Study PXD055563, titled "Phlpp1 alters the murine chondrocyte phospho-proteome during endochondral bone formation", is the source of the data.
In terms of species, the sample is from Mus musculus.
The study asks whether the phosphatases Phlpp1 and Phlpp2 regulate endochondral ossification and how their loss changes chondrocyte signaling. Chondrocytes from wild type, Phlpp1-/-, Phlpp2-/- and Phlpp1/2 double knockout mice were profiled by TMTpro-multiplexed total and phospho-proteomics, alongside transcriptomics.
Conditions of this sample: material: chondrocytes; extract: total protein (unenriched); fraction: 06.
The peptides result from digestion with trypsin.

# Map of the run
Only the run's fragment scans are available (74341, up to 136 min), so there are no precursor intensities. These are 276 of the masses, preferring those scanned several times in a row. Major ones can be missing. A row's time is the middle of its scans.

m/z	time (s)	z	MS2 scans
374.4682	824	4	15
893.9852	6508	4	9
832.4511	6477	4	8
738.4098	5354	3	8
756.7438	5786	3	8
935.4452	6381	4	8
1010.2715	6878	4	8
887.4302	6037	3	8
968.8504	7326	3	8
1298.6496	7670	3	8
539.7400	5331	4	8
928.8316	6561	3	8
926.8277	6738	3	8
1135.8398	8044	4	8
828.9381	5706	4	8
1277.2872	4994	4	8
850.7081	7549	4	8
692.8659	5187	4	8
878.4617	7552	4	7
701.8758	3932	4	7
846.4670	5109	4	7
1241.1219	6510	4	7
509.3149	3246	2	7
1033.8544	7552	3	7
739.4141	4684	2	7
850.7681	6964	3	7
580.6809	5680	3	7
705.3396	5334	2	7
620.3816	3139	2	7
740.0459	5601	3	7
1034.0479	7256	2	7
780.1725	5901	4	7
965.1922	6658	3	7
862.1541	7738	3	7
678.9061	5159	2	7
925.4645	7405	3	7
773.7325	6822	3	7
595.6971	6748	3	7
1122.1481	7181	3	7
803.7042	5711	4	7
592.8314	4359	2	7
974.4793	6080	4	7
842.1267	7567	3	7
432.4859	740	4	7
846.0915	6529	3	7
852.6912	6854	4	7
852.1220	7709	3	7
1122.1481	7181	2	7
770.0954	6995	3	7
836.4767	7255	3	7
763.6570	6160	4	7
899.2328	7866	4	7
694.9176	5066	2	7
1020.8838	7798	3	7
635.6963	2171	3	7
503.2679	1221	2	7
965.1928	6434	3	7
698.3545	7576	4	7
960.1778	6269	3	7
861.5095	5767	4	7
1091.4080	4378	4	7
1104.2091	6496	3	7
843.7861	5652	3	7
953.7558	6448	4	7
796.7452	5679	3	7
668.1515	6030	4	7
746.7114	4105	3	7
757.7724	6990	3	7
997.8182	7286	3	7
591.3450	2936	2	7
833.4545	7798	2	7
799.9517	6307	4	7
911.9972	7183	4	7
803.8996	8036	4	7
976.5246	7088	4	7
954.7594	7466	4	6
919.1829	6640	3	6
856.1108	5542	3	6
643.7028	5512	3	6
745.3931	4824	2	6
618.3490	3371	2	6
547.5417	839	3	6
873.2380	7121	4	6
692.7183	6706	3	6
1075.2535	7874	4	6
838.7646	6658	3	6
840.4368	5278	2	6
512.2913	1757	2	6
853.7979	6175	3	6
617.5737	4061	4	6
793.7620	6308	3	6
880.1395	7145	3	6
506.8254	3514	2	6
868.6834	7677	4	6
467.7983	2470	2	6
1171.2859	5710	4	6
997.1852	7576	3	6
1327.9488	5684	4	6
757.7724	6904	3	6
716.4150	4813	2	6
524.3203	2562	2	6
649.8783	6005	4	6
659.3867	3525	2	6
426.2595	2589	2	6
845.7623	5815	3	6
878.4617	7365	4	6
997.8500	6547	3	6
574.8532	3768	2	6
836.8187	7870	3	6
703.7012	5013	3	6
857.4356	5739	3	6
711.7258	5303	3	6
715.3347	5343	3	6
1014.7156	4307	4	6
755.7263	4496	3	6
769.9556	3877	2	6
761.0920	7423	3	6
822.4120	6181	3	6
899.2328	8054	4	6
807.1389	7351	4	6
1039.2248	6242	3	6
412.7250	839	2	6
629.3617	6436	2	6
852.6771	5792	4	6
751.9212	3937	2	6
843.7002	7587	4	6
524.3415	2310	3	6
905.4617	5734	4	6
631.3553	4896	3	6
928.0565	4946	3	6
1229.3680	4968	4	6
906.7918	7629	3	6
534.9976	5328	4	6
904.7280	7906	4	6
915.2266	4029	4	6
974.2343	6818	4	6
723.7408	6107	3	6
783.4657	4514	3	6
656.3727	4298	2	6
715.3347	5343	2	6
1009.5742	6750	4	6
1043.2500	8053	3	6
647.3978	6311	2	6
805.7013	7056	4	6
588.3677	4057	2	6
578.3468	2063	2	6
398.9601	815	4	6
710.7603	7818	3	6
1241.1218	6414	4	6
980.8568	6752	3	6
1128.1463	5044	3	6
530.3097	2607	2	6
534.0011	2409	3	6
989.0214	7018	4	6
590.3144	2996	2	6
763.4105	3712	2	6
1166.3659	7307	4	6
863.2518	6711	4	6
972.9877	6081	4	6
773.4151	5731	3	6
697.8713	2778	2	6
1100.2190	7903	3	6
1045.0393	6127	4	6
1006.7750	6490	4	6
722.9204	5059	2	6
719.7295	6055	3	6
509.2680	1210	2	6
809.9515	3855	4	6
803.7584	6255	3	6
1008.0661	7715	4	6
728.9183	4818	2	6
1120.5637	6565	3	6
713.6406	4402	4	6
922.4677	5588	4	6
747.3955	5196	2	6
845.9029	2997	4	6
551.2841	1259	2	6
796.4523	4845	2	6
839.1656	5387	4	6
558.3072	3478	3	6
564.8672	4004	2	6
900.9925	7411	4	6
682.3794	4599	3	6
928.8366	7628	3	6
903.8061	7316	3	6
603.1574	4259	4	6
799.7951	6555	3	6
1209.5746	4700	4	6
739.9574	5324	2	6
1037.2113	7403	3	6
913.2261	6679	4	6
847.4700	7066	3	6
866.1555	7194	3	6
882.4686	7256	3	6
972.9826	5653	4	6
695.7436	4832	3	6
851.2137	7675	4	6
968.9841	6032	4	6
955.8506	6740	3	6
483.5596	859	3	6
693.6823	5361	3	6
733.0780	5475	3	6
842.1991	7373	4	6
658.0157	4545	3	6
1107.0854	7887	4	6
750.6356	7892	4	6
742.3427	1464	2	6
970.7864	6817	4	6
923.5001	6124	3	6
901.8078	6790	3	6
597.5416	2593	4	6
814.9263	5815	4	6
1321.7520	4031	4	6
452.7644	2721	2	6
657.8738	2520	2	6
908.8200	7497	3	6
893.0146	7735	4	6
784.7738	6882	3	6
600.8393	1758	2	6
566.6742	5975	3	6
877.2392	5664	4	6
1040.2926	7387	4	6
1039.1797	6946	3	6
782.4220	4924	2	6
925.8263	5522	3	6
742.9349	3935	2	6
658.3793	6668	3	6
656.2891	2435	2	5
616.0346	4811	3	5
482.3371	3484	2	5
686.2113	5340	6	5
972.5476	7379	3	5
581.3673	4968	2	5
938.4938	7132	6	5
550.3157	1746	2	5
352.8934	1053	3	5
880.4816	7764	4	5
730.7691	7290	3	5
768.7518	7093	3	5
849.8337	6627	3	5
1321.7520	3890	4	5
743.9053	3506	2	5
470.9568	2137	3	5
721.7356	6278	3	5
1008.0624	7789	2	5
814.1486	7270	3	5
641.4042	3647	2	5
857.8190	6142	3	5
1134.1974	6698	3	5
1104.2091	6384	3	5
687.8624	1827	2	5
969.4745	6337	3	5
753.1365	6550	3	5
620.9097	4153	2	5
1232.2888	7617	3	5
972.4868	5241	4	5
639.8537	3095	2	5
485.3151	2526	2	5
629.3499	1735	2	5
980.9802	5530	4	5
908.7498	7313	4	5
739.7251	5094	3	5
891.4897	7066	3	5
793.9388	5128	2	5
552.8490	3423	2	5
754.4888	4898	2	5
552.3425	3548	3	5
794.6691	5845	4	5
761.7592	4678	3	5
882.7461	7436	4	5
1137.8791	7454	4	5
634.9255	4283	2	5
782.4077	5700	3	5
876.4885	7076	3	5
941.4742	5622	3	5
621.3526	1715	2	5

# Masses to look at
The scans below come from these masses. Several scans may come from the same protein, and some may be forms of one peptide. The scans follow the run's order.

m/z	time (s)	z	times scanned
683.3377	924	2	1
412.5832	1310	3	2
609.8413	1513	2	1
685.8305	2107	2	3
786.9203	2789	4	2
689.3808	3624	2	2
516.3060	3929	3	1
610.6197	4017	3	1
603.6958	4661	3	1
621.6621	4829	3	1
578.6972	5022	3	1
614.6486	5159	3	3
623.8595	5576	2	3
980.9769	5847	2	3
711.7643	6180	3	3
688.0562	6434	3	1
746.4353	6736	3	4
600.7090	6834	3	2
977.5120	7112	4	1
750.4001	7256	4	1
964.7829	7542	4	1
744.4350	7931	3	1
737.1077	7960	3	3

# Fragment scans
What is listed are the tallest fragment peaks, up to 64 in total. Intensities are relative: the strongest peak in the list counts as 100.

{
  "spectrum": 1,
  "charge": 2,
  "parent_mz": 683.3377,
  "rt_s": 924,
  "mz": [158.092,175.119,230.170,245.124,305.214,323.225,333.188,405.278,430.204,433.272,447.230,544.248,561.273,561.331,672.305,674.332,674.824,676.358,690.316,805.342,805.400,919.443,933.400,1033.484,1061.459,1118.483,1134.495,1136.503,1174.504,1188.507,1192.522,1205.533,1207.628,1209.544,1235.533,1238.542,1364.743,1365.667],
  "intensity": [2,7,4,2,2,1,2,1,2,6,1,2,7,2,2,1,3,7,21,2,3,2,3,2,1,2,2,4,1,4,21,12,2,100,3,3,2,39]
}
Assignments:
175.12,y1 +R
333.19,y3 +AS
447.23,y4 +N
561.27,y5 +N
690.32,y6 +E
805.34,y7 +D
933.40,y8 +Q
433.27,b1 +(+304.21)-Q
561.33,b2 +Q
676.36,b3 +D
805.40,b4 +E
919.44,b5 +N
1033.48,b6 +N
158.09,y1-NH3
245.12,y2-NH3
430.20,y4-NH3
544.25,y5-NH3
672.31,y6-H2O
405.28,a1
674.33,parent-H2O++
674.82,parent-NH3++
1365.67,parent
305.21,whole tag
Candidate peptides:
1) (+304.21)-QQDENNASR	99%

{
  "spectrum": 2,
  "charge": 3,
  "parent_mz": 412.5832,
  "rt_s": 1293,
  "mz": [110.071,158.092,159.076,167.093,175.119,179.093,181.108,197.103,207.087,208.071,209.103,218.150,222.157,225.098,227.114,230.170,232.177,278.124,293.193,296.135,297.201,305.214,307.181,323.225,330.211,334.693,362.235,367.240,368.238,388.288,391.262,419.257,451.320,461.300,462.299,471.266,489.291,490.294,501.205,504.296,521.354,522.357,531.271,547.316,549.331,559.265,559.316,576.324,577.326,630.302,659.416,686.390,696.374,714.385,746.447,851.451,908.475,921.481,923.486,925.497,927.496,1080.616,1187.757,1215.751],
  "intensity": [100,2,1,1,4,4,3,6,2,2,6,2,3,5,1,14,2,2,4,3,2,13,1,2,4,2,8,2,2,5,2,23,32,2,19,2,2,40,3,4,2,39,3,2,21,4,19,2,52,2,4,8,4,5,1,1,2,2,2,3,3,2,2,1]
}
Assignments:
451.32,y1 +K(+304.21)
522.36,y2 +A
659.42,y3 +H
330.21,y3++
746.45,y4 +S
362.24,b1 +(+304.21)-G
419.26,b2 +G
490.29,b3 +A
577.33,b4 +S
714.39,b5 +H
559.32,b4-H2O
696.37,b5-H2O
391.26,a2
462.30,a3
549.33,a4
686.39,a5
159.08,internal AS
181.11,internal HA-CO
197.10,internal SH-CO
207.09,internal SH-H2O
209.10,internal HA
225.10,internal SH
278.12,internal ASH-H2O
296.14,internal ASH
110.07,imm. H
305.21,whole tag
Candidate peptides:
1) (+304.21)-GGASHAK(+304.21)	99%

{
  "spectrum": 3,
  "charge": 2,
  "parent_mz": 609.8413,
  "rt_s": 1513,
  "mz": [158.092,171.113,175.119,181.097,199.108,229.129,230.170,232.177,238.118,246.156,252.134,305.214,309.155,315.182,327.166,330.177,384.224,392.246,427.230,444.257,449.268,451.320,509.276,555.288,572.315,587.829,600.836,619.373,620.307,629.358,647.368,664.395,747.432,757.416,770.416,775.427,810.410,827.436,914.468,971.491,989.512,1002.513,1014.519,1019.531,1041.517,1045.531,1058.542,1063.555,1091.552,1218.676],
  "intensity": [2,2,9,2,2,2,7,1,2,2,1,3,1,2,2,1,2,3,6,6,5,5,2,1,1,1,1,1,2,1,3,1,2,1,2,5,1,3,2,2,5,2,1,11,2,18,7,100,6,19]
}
Assignments:
175.12,y1 +R
246.16,y2 +A
444.26,y4 +PT
572.32,y5 +Q
770.42,y7 +PT
827.44,y8 +G
392.25,b1 +(+304.21)-S
449.27,b2 +G
647.37,b4 +PT
775.43,b5 +Q
158.09,y1-NH3
229.13,y2-NH3
330.18,y3-NH3
427.23,y4-NH3
555.29,y5-NH3
810.41,y8-NH3
629.36,b4-H2O
757.42,b5-H2O
619.37,a4
747.43,a5
600.84,parent-H2O++
1218.68,parent
309.16,internal PTQ-H2O
327.17,internal PTQ
305.21,whole tag
Candidate peptides:
1) (+304.21)-SGPTQPTAR	99%

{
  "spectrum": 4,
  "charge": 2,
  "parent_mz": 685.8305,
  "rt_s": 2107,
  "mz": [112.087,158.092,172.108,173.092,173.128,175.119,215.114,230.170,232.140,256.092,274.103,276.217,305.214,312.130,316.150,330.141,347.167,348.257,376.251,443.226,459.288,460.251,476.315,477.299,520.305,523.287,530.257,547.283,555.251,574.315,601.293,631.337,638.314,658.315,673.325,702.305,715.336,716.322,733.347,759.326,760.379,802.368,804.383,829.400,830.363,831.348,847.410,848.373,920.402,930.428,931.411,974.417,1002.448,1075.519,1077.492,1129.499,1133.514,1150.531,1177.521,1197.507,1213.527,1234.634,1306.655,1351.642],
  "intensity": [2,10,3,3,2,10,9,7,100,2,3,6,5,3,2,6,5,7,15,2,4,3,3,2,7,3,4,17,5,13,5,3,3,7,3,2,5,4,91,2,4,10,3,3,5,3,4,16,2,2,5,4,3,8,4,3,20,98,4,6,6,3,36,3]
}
Assignments:
175.12,y1 +R
347.17,y3 +GD
547.28,y5 +VT
733.35,y7 +GE
638.31,b3 +(+304.21)-M(+15.99)EG
158.09,y1-NH3
330.14,y3-NH3
530.26,y5-NH3
658.32,y6-H2O
715.34,y7-H2O
716.32,y7-NH3
574.32,b3-CH4SO
631.34,b4-CH4SO
760.38,b5-CH4SO
256.09,internal TGD-H2O
274.10,internal TGD
112.09,imm. R-NH3
305.21,whole tag
Candidate peptides:
1) (+304.21)-M(+15.99)EGGEVTGDR	60%
2) (+304.21)-M(+15.99)EGGEVTDGR	25%
These differ by one swap of neighbours.

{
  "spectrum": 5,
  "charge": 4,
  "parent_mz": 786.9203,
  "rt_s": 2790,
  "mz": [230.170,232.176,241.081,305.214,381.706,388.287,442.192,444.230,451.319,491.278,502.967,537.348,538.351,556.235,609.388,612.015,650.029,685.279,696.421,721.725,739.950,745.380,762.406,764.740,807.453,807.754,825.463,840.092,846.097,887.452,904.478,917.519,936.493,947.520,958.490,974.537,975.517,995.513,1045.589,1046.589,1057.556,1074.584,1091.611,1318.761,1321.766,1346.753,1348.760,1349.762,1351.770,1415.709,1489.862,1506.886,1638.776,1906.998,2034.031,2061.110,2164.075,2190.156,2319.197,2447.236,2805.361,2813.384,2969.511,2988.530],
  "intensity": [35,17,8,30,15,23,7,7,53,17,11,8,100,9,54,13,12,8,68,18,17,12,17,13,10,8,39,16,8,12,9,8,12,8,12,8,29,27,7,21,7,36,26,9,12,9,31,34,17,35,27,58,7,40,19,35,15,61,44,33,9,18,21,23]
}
Assignments:
451.32,y1 +K(+304.21)
538.35,y2 +S
609.39,y3 +A
696.42,y4 +S
825.46,y5 +E
1638.78,y12
491.28,b2 +(+304.21)-AD
762.41,b4 +RD
381.71,b4++
904.48,b6 +AA
975.52,b7 +A
1074.58,b8 +V
1506.89,b9 +K(+304.21)
502.97,b9+++
917.52,b12++ +PTE
612.02,b12+++
974.54,b13++ +N
650.03,b13+++
846.10,b18+++
807.45,y5-H2O
936.49,y6-H2O
745.38,b4-NH3
887.45,b6-NH3
444.23,b6-NH3++
958.49,b7-NH3
1057.56,b8-NH3
1489.86,b9-NH3
947.52,a7
1046.59,a8
442.19,internal PTEN
556.24,internal PTENN
685.28,internal PTENNE
305.21,whole tag
Candidate peptides:
1) (+304.21)-ADRDAAAVK(+304.21)PTENNEEESASK(+304.21)	99%

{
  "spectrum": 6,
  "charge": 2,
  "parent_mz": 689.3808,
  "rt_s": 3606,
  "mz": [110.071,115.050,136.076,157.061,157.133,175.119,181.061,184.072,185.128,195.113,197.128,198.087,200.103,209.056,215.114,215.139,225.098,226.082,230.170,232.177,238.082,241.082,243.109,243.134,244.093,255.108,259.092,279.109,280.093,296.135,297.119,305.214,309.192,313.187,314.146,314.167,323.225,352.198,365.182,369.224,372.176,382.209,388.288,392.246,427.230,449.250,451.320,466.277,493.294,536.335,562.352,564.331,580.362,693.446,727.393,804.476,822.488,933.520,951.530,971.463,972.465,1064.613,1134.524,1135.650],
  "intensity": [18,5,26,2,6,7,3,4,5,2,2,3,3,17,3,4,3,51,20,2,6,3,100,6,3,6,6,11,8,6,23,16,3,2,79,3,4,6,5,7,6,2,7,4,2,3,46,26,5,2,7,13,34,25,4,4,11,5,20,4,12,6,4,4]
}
Assignments:
451.32,y1 +K(+304.21)
580.36,y2 +E
693.45,y3 +L
822.49,y4 +E
951.53,y5 +E
1064.61,y6 +I
1135.65,y7 +A
243.11,b2 +NQ
314.15,b3 +A
427.23,b4 +I
562.35,y2-H2O
804.48,y4-H2O
933.52,y5-H2O
225.10,b2-H2O
226.08,b2-NH3
296.14,b3-H2O
297.12,b3-NH3
215.11,a2
157.13,internal AI-CO
185.13,internal AI
200.10,internal QA
215.14,internal IE-CO
241.08,internal EE-H2O
243.13,internal IE
259.09,internal EE
313.19,internal QAI
372.18,internal IEE
305.21,whole tag
Candidate peptides:
1) NQAIEELEK(+304.21)	99%

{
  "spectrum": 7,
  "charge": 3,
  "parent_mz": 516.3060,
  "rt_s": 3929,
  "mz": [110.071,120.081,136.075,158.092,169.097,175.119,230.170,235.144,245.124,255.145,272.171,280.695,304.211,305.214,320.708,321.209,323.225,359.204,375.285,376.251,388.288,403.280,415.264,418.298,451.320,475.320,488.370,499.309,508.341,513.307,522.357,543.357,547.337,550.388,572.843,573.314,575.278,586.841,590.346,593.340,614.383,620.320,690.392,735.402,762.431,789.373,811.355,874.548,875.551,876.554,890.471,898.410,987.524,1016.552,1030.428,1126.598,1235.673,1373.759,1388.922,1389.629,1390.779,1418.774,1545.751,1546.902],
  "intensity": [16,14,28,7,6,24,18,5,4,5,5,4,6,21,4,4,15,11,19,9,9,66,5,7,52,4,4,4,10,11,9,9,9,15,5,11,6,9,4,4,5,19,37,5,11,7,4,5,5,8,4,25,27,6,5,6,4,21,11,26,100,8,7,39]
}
Assignments:
175.12,y1 +R
593.34,y5
690.39,y6 +P
890.47,y8 +AE
987.52,y9 +P
280.70,b2++ +(+304.21)-VR
513.31,b7++
586.84,b8++ +F
158.09,y1-NH3
245.12,y2-NH3
1126.60,y10-NH3
543.36,b2-NH3
320.71,b3-NH3++
1546.90,parent
120.08,imm. F
305.21,whole tag
Candidate peptides:
1) (+304.21)-VRPAEPAFLSR	99%

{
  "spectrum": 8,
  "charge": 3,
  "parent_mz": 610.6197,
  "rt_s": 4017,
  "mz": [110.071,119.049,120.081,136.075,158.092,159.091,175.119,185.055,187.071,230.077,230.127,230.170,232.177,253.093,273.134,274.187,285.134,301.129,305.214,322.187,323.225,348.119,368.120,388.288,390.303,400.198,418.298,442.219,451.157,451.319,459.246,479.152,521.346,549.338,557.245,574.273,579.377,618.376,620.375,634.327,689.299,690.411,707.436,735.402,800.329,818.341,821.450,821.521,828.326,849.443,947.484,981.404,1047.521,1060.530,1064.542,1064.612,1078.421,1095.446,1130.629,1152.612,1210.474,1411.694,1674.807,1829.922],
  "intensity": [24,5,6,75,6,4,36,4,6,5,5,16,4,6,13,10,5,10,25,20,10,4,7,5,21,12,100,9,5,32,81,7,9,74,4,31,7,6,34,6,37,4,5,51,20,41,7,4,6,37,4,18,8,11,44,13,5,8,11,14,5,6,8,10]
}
Assignments:
175.12,y1 +R
322.19,y2 +F
459.25,y3 +H
230.13,y3++
574.27,y4 +D
689.30,y5 +D
818.34,y6 +E
981.40,y7 +Y
1095.45,y8 +N
1210.47,y9 +D
418.30,b1 +(+304.21)-L
549.34,b2 +M
620.38,b3 +A
735.40,b4 +D
849.44,b5 +N
158.09,y1-NH3
442.22,y3-NH3
557.25,y4-NH3
800.33,y6-H2O
1078.42,y8-NH3
390.30,a1
521.35,a2
821.45,a5
187.07,internal AD
230.08,internal DN
253.09,internal DH
285.13,internal HF
368.12,internal DDH
110.07,imm. H
120.08,imm. F
136.08,imm. Y
305.21,whole tag
Candidate peptides:
1) (+304.21)-LMADNYEDDHFR	99%

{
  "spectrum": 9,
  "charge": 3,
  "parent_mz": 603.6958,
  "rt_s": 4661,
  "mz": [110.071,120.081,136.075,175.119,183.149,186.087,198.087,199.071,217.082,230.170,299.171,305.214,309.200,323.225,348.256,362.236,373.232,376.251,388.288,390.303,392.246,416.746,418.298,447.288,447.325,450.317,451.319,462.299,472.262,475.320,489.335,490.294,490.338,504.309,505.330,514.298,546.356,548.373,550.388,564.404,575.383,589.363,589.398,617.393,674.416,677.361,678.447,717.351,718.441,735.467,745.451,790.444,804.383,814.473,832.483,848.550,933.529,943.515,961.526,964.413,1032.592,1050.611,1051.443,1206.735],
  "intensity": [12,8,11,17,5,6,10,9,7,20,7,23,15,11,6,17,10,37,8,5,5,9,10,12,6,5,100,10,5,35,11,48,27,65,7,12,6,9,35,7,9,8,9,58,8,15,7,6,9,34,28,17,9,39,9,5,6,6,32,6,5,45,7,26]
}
Assignments:
451.32,y1 +K(+304.21)
550.39,y2 +V
678.45,y3 +Q
735.47,y4 +G
848.55,y5 +I
376.25,b1 +(+304.21)-A
447.29,b2 +A
504.31,b3 +G
617.39,b4 +L
745.45,b5 +Q
832.48,b6 +S
961.53,b7 +E
718.44,y4-NH3
814.47,b6-H2O
943.52,b7-H2O
348.26,a1
589.40,a4
933.53,a7
186.09,internal GQ
199.07,internal SE-H2O
217.08,internal SE
299.17,internal GLQ
305.21,whole tag
Candidate peptides:
1) (+304.21)-AAGLQSEIGQVK(+304.21)	99%

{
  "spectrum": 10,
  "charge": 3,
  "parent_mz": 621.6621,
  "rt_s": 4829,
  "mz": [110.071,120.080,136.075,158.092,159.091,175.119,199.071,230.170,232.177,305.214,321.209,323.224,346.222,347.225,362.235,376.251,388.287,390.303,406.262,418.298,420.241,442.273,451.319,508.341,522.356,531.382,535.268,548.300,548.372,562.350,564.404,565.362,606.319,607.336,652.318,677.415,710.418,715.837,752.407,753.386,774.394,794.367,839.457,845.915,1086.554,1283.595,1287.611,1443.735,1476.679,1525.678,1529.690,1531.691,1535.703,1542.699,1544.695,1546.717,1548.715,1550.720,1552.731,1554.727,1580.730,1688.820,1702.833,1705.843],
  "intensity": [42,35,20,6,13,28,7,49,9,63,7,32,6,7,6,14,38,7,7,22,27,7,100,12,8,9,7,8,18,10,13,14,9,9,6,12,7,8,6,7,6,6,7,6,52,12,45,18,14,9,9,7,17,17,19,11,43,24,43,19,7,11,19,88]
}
Assignments:
451.32,y1 +K(+304.21)
710.42,y3 +MQ
839.46,y4 +E
1443.74,y8
420.24,b1 +(+304.21)-D
606.32,b2 +W
753.39,b3 +F
562.35,y2-NH3
120.08,imm. F
159.09,imm. W
305.21,whole tag
Candidate peptides:
1) (+304.21)-DWFRDEMQK(+304.21)	99%

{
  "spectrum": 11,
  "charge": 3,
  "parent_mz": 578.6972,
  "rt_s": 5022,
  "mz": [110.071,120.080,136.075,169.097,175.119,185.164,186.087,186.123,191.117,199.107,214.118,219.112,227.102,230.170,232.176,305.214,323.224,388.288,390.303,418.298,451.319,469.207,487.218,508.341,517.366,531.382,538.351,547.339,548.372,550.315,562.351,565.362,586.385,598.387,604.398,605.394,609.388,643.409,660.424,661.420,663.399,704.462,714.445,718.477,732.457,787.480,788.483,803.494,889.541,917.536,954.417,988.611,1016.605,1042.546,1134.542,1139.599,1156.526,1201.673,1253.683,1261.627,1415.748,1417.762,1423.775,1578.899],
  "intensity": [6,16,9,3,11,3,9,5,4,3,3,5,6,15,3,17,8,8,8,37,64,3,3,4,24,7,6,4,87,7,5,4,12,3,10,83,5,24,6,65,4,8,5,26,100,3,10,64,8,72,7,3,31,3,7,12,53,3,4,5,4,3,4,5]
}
Assignments:
451.32,y1 +K(+304.21)
548.37,y2 +P
605.39,y3 +G
718.48,y4 +I
418.30,b1 +(+304.21)-I
517.37,b2 +V
604.40,b3 +S
661.42,b4 +G
732.46,b5 +A
803.49,b6 +A
917.54,b7 +N
1016.61,b8 +V
586.39,b3-H2O
643.41,b4-H2O
714.45,b5-H2O
390.30,a1
704.46,a5
889.54,a7
988.61,a8
186.09,internal AN
186.12,internal NV-CO
214.12,internal NV
305.21,whole tag
Candidate peptides:
1) (+304.21)-IVSGAANVIGPK(+304.21)	99%

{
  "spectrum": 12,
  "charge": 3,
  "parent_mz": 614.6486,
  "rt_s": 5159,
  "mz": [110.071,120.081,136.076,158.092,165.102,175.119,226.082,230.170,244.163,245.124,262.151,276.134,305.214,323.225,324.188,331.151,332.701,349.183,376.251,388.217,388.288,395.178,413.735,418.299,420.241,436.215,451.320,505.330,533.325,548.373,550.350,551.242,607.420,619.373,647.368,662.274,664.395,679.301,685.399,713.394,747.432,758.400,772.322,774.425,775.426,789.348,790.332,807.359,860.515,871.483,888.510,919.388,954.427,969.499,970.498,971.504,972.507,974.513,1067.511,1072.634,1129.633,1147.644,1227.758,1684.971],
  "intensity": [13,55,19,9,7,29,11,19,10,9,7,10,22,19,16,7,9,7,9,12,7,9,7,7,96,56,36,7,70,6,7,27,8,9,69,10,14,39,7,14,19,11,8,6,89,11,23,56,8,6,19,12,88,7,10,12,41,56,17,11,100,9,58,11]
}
Assignments:
175.12,y1 +R
262.15,y2 +S
349.18,y3 +S
436.22,y4 +S
551.24,y5 +D
679.30,y6 +Q
807.36,y7 +Q
954.43,y8 +F
1067.51,y9 +L
420.24,b1 +(+304.21)-D
533.33,b2 +L
647.37,b3 +N
775.43,b4 +Q
888.51,b5 +L
158.09,y1-NH3
245.12,y2-NH3
662.27,y6-NH3
331.15,y6-H2O++
789.35,y7-H2O
790.33,y7-NH3
395.18,y7-H2O++
758.40,b4-NH3
871.48,b5-NH3
505.33,a2
619.37,a3
747.43,a4
860.52,a5
276.13,internal FQ
120.08,imm. F
305.21,whole tag
Candidate peptides:
1) (+304.21)-DLNQLFQQDSSSR	99%

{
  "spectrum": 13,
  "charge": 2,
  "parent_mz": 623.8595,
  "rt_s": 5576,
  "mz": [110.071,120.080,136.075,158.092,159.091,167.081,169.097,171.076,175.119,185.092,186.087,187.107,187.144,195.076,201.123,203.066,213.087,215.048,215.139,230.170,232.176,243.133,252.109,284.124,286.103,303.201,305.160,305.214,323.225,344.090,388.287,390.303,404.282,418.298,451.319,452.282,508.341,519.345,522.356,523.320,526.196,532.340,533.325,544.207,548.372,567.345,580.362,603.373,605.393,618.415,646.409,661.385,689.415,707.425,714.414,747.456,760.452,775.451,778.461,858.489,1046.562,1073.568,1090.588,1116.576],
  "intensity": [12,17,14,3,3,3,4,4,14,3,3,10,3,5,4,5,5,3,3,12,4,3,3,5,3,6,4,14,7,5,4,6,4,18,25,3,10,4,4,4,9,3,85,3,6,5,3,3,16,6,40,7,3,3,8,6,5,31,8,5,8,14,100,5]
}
Assignments:
175.12,y1 +R
707.43,b4
778.46,b5 +A
158.09,y1-NH3
305.16,y2-NH3
689.42,b4-H2O
760.45,b5-H2O
120.08,imm. F
305.21,whole tag
Candidate peptides:
1) (+304.21)-SLTTAFFR	90%

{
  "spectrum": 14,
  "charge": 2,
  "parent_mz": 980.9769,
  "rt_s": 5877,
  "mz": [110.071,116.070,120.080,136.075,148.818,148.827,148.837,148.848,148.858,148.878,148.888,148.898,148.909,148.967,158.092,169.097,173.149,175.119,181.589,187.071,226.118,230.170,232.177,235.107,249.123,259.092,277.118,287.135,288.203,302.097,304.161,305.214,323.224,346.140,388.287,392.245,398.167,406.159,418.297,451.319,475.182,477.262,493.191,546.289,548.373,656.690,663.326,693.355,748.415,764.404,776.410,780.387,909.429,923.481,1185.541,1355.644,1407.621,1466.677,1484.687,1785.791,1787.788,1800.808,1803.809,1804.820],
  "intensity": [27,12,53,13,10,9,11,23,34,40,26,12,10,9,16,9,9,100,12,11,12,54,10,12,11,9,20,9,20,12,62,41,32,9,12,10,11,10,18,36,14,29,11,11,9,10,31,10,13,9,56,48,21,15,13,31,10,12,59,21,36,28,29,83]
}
Assignments:
175.12,y1 +R
304.16,y2 +E
546.29,y4 +IE
693.36,y5 +F
780.39,y6 +S
909.43,y7 +E
1185.54,y9 +FE
1355.64,y11 +GI
1484.69,y12 +E
477.26,b2 +(+304.21)-GD
663.33,b4 +EG
776.41,b5 +I
923.48,b6 +F
158.09,y1-NH3
287.14,y2-NH3
1466.68,y12-H2O
748.42,a5
302.10,internal DEG
406.16,internal FEE
493.19,internal FEES
120.08,imm. F
305.21,whole tag
Candidate peptides:
1) (+304.21)-GDEGIFEESFIEER	99%

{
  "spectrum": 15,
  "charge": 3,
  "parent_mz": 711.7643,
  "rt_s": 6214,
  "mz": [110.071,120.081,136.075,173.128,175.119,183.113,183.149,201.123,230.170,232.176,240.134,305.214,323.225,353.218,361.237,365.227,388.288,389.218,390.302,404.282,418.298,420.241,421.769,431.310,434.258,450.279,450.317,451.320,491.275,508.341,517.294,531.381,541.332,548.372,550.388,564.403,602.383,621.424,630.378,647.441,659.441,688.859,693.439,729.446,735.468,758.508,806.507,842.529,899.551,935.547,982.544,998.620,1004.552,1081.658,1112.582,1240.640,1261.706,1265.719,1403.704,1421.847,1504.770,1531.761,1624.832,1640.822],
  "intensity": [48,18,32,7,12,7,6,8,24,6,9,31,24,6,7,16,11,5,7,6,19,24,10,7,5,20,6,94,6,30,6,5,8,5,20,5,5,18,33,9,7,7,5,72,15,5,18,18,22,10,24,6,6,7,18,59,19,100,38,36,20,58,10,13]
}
Assignments:
451.32,y1 +K(+304.21)
550.39,y2 +V
735.47,y4 +GQ
806.51,y5 +A
935.55,y6 +E
420.24,b1 +(+304.21)-D
517.29,b2 +P
630.38,b3 +I
729.45,b4 +V
842.53,b5 +I
899.55,b6 +G
998.62,b7 +V
1081.66,b8-H2O
602.38,a3
305.21,whole tag
Candidate peptides:
1) (+304.21)-DPIVIGVTVEAGQVK(+304.21)	99%

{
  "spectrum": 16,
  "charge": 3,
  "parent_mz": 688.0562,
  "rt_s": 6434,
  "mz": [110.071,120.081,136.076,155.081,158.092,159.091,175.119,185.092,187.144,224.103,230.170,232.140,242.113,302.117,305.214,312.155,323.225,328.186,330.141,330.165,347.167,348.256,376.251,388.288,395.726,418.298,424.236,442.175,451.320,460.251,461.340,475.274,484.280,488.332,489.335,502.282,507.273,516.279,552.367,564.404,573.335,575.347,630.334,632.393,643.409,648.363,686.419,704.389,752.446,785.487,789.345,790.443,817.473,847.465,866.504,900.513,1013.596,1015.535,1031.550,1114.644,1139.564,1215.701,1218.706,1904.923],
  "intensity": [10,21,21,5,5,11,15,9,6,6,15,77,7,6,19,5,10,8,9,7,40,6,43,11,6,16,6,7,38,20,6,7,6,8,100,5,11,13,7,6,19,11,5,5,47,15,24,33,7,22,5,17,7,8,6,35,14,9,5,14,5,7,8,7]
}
Assignments:
175.12,y1 +R
232.14,y2 +G
347.17,y3 +N(+0.98)
460.25,y4 +I
573.34,y5 +L
686.42,y6 +I
785.49,y7 +V
900.51,y8 +D
1013.60,y9 +I
1114.64,y10 +T
1215.70,y11 +T
376.25,b1 +(+304.21)-A
489.34,b2 +L
643.41,b4 +PG
790.44,b5 +M(+15.99)
847.47,b6 +G
158.09,y1-NH3
330.14,y3-NH3
1031.55,b8-H2O
348.26,a1
461.34,a2
155.08,internal PG
302.12,internal PGM(+15.99)
312.16,internal TID-H2O
328.19,internal IDV
330.17,internal TID
305.21,whole tag
Candidate peptides:
1) (+304.21)-ALPGM(+15.99)GTTIDVILIN(+0.98)GR	95%
2) (+304.21)-ALP(+15.99)GMGTTIDVILIN(+0.98)GR	5%
Same sequence; the site is what is uncertain.

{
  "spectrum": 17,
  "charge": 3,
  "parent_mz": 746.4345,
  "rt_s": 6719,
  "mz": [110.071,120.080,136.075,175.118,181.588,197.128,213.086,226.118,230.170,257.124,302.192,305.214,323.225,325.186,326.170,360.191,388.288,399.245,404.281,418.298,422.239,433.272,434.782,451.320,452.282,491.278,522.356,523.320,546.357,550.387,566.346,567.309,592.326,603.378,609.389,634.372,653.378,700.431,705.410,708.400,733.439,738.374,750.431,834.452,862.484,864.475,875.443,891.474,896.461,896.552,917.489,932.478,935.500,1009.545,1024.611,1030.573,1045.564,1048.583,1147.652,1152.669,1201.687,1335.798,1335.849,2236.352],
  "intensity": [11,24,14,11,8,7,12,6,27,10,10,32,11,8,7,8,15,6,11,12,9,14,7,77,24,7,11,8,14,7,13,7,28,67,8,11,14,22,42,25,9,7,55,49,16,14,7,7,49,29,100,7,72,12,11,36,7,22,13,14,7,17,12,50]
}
Assignments:
451.32,y1 +K(+304.21)
566.35,y2 +D
653.38,y3 +S
750.43,y4 +P
864.48,y5 +N
491.28,b2 +(+304.21)-GE
592.33,b3 +T
705.41,b4 +L
834.45,b5 +E
935.50,b6 +T
1048.58,b7 +L
1147.65,b8 +V
917.49,b6-H2O
1030.57,b7-H2O
325.19,internal LNP
305.21,whole tag
Candidate peptides:
1) (+304.21)-GETLETLVLLNPSDK(+304.21)	99%

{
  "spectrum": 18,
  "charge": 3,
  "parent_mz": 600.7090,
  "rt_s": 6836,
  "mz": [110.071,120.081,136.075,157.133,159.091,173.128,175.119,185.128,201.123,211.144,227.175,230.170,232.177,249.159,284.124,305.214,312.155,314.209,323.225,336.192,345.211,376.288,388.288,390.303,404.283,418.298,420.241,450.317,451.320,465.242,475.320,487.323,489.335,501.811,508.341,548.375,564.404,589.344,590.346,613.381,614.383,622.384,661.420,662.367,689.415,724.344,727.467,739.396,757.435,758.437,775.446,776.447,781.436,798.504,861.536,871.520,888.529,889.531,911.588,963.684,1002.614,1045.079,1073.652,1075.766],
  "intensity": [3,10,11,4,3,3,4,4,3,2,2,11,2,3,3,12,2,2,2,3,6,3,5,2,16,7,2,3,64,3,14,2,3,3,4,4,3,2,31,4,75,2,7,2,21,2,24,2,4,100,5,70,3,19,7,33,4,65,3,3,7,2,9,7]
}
Assignments:
451.32,y1 +K(+304.21)
614.38,y2 +Y
727.47,y3 +L
798.50,y4 +A
911.59,y5 +L
404.28,b1 +(+304.21)-V
475.32,b2 +A
590.35,b3 +N(+0.98)
689.42,b4 +V
776.45,b5 +S
889.53,b6 +L
1002.61,b7 +L
1073.65,b8 +A
758.44,b5-H2O
871.52,b6-H2O
376.29,a1
661.42,a4
861.54,a6
157.13,internal LA-CO
173.13,internal SL-CO
185.13,internal LA
201.12,internal SL
227.18,internal LL
314.21,internal SLL
136.08,imm. Y
305.21,whole tag
Candidate peptides:
1) (+304.21)-VAN(+0.98)VSLLALYK(+304.21)	99%

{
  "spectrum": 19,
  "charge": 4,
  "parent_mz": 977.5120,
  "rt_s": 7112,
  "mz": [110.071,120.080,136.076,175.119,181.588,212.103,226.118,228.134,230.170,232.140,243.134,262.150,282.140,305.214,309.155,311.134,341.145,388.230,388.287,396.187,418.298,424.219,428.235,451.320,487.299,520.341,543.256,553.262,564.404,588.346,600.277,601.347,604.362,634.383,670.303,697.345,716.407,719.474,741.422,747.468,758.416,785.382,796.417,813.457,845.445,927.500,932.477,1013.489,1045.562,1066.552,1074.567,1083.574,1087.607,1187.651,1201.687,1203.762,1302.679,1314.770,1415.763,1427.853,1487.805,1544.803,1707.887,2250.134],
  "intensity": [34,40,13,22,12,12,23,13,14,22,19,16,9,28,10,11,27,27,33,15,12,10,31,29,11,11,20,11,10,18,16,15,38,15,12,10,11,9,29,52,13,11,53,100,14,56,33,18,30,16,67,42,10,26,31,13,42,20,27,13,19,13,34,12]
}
Assignments:
175.12,y1 +R
232.14,y2 +G
388.23,y4 +GV
487.30,y5 +V
588.35,y6 +T
716.41,y7 +Q
813.46,y8 +P
927.50,y9 +N
1074.57,y10 +F
1187.65,y11 +I
1302.68,y12 +D
1415.76,y13 +I
1544.80,y14 +E
228.13,b2 +LN
747.47,b4 +SK(+304.21)
1087.61,b7 +PQD
1487.81,b11
1707.89,b13 +YG
2250.13,b18
845.45,b13-H2O++
719.47,a4
212.10,internal NP
226.12,internal PQ
243.13,internal LE
341.15,internal PQD
396.19,internal PPSN
520.34,internal SK(+304.21)
543.26,internal PPSNF
634.38,internal NSK(+304.21)
670.30,internal PQDLTD
120.08,imm. F
136.08,imm. Y
305.21,whole tag
Candidate peptides:
1) LNSK(+304.21)PQDLTDAYGPPSNFLEIDIFNPQTVGVGR	99%

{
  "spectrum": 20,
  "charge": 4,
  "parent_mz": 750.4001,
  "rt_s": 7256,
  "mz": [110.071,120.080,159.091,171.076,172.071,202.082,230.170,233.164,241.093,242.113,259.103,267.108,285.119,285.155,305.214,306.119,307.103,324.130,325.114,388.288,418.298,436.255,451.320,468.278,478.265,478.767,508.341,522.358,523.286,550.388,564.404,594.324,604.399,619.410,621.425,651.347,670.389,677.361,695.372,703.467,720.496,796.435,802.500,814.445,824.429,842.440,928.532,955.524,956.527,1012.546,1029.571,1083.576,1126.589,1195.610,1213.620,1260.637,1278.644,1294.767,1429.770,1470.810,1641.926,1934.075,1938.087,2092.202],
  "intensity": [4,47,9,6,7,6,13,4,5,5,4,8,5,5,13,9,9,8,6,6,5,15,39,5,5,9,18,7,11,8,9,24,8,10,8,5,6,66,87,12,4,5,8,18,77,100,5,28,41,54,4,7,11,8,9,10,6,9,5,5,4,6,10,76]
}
Assignments:
451.32,y1 +K(+304.21)
522.36,y2 +A
619.41,y3 +P
802.50,b5
670.39,b10++
1470.81,b11 +M
110.07,imm. H
120.08,imm. F
159.09,imm. W
305.21,whole tag
Candidate peptides:
1) (+304.21)-AIVVDPVHGFMYWTDWGTPAK(+304.21)	90%
Likely co-fragmented peptide: (+304.21)-VTVVFSTVFK(+304.21)DDDDVVIGK(+304.21), charge 4, m/z 749.68; its peaks: y2 508.34, b3 604.40, y3 621.43, b4 703.47, y4 720.50

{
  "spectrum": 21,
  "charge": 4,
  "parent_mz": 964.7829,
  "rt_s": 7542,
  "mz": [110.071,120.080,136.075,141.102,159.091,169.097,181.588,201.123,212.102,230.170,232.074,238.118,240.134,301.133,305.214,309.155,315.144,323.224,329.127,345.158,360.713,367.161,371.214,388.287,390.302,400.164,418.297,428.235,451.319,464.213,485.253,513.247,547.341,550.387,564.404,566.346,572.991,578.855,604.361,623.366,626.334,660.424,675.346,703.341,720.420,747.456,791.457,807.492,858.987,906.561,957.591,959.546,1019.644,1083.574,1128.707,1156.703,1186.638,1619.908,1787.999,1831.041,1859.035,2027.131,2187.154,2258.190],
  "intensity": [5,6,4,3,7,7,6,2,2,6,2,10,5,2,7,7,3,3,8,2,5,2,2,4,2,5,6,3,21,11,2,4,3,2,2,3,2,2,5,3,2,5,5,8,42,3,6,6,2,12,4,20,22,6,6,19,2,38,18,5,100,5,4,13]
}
Assignments:
451.32,y1 +K(+304.21)
566.35,y2 +D
623.37,y3 +G
720.42,y4 +P
360.71,y4++
791.46,y5 +A
959.55,y7 +PA
418.30,b1 +(+304.21)-L
547.34,b2 +E
660.42,b3 +L
807.49,b4 +F
906.56,b5 +V
1019.64,b6 +L
1156.70,b7 +H
578.86,b7++
1619.91,b12
858.99,b13++ +P
1788.00,b14 +A
1859.04,b15 +A
2027.13,b17 +PA
2187.15,b18 +C(+57.02)
2258.19,b19 +A
390.30,a1
1128.71,a7
1831.04,a15
141.10,internal PA-CO
169.10,internal PA
232.07,internal AC(+57.02)
240.13,internal PAA
315.14,internal WQ
329.13,internal PAC(+57.02)
345.16,internal C(+57.02)AL
367.16,internal PPGD
400.16,internal APAC(+57.02)
464.21,internal PPPGD
513.25,internal PAC(+57.02)AL
626.33,internal PAC(+57.02)ALL
110.07,imm. H
120.08,imm. F
159.09,imm. W
305.21,whole tag
Candidate peptides:
1) (+304.21)-LELFVLHPPPGDPAAPAC(+57.02)ALLVWQPAAPGDK(+304.21)	99%

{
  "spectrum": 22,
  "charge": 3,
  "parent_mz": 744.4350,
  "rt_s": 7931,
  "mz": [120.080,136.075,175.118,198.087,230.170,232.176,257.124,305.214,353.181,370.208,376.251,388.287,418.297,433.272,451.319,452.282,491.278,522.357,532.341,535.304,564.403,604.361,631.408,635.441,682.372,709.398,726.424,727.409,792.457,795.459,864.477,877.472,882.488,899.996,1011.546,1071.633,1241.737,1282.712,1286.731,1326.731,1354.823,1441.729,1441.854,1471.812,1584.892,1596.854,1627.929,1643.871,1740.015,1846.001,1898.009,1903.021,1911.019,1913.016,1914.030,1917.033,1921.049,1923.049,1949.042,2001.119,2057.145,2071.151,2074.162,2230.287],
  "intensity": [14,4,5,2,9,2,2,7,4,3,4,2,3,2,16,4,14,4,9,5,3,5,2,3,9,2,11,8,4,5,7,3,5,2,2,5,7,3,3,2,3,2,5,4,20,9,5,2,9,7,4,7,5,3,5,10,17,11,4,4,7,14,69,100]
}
Assignments:
451.32,y1 +K(+304.21)
522.36,y2 +A
635.44,y3 +L
1071.63,y7
1241.74,y9 +GI
1354.82,y10 +L
1441.85,y11 +S
1627.93,y12 +W
376.25,b1 +(+304.21)-A
491.28,b2 +D
604.36,b3 +I
877.47,b5 +WS
1596.85,b12
305.21,whole tag
Candidate peptides:
1) (+304.21)-ADIWSLGITAIELAK(+304.21), carrying a sodium ion in place of a proton (+21.982 Da) at an undetermined site	90%

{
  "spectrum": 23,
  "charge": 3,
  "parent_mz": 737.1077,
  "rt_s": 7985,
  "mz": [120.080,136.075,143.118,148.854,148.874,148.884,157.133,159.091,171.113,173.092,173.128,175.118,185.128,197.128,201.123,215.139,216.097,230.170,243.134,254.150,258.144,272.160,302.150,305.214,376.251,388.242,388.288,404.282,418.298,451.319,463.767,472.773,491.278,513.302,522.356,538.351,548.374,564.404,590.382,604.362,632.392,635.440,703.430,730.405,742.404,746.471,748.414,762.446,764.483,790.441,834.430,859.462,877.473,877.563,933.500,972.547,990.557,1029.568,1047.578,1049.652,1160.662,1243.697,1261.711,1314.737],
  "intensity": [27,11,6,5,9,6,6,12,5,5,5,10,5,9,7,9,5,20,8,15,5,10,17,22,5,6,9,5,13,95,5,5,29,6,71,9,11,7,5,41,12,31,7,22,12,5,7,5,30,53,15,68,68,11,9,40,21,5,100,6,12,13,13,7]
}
Compared with scan 22, this peptide measures about 21.98 Da lighter. The peaks in common include scan 22's b1, b2, b3, b5, y1, y2 and y3. Shifted by that mass: scan 22's y7 to 1049.65.
Assignments:
451.32,y1 +K(+304.21)
522.36,y2 +A
635.44,y3 +L
764.48,y4 +E
877.56,y5 +I
1049.65,y7 +TA
376.25,b1 +(+304.21)-A
491.28,b2 +D
604.36,b3 +I
790.44,b4 +W
877.47,b5 +S
990.56,b6 +L
1047.58,b7 +G
1160.66,b8 +I
1261.71,b9 +T
746.47,y4-H2O
859.46,b5-H2O
972.55,b6-H2O
1029.57,b7-H2O
1243.70,b9-H2O
1314.74,b10-H2O
762.45,a4
143.12,internal LG-CO
157.13,internal AI-CO
171.11,internal LG
173.09,internal TA
173.13,internal SL-CO
185.13,internal AI
197.13,internal IT-H2O
201.12,internal SL
215.14,internal IT
243.13,internal IE
254.15,internal GIT-H2O
258.14,internal SLG
272.16,internal GIT
159.09,imm. W
305.21,whole tag
Candidate peptides:
1) (+304.21)-ADIWSLGITAIELAK(+304.21)	99%

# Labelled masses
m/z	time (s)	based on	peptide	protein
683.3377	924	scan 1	(+304.21)-QQDENNASR	Stk26
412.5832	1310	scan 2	(+304.21)-GGASHAK(+304.21)	Rps23
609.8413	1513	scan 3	(+304.21)-SGPTQPTAR	Map1s
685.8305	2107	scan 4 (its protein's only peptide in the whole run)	(+304.21)-M(+15.99)EGGEVTGDR (uncertain)	Rrp36, if the peptide is right (rests on one peptide)
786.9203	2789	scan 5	(+304.21)-ADRDAAAVK(+304.21)PTENNEEESASK(+304.21)	Eif5b
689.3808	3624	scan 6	NQAIEELEK(+304.21)	Stk26
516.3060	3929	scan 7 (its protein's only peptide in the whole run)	(+304.21)-VRPAEPAFLSR	Uncharacterized protein KIAA1143 homolog (Q8K039) (rests on one peptide)
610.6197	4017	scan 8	(+304.21)-LMADNYEDDHFR	Erc1
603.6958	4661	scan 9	(+304.21)-AAGLQSEIGQVK(+304.21)	Erc1
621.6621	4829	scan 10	(+304.21)-DWFRDEMQK(+304.21)	Eif5b
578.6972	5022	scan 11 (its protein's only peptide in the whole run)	(+304.21)-IVSGAANVIGPK(+304.21)	Fam3a (rests on one peptide)
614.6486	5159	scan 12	(+304.21)-DLNQLFQQDSSSR	Erc1
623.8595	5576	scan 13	(+304.21)-SLTTAFFR	Rab27a (or a close relative)
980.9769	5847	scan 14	(+304.21)-GDEGIFEESFIEER	Snx12
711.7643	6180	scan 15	(+304.21)-DPIVIGVTVEAGQVK(+304.21)	Eif5b
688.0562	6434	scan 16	(+304.21)-ALPGM(+15.99)GTTIDVILIN(+0.98)GR (site uncertain)	Eif5b
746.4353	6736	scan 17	(+304.21)-GETLETLVLLNPSDK(+304.21)	Map1s
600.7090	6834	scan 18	(+304.21)-VAN(+0.98)VSLLALYK(+304.21)	Rps23
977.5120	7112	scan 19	LNSK(+304.21)PQDLTDAYGPPSNFLEIDIFNPQTVGVGR	Snx12
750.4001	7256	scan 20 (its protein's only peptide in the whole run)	(+304.21)-AIVVDPVHGFMYWTDWGTPAK(+304.21)	Ldlr (rests on one peptide)
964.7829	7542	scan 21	(+304.21)-LELFVLHPPPGDPAAPAC(+57.02)ALLVWQPAAPGDK(+304.21)	Map1s
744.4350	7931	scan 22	(+304.21)-ADIWSLGITAIELAK(+304.21) plus a sodium ion in place of a proton (+21.982 Da), site not determined	Stk26 (or a close relative)
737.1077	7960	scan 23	(+304.21)-ADIWSLGITAIELAK(+304.21)	Stk26 (or a close relative)

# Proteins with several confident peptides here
- Scans 1, 6, 22 and 23: 3 peptides of Serine/threonine-protein kinase 26 (Stk26, Q99JT2). These scans cover residues 200-214 and 366-383 of its 416 residues. 1 of the peptides could also come from a close relative.
- Scans 2 and 18: 2 peptides of Small ribosomal subunit protein uS12 (Rps23, P62267). These scans cover residues 42-48 and 125-135 of its 143 residues.
- Scans 3, 17 and 21: 3 peptides of Microtubule-associated protein 1S (Map1s, Q8C052). These scans cover residues 85-99, 386-416 and 507-515 of its 973 residues.
- Scans 5, 10, 15 and 16: 4 peptides of Eukaryotic translation initiation factor 5B (Eif5b, Q05D44). These scans cover residues 74-94, 861-877, 1102-1116 and 1192-1200 of its 1216 residues.
- Scans 8, 9 and 12: 3 peptides of ELKS/Rab6-interacting/CAST family member 1 (Erc1, Q99MI1). These scans cover residues 241-253, 461-472 and 986-997 of its 1120 residues.
- Scans 14 and 19: 2 peptides of Sorting nexin-12 (Snx12, O70493). These scans cover residues 12-44 and 105-118 of its 165 residues.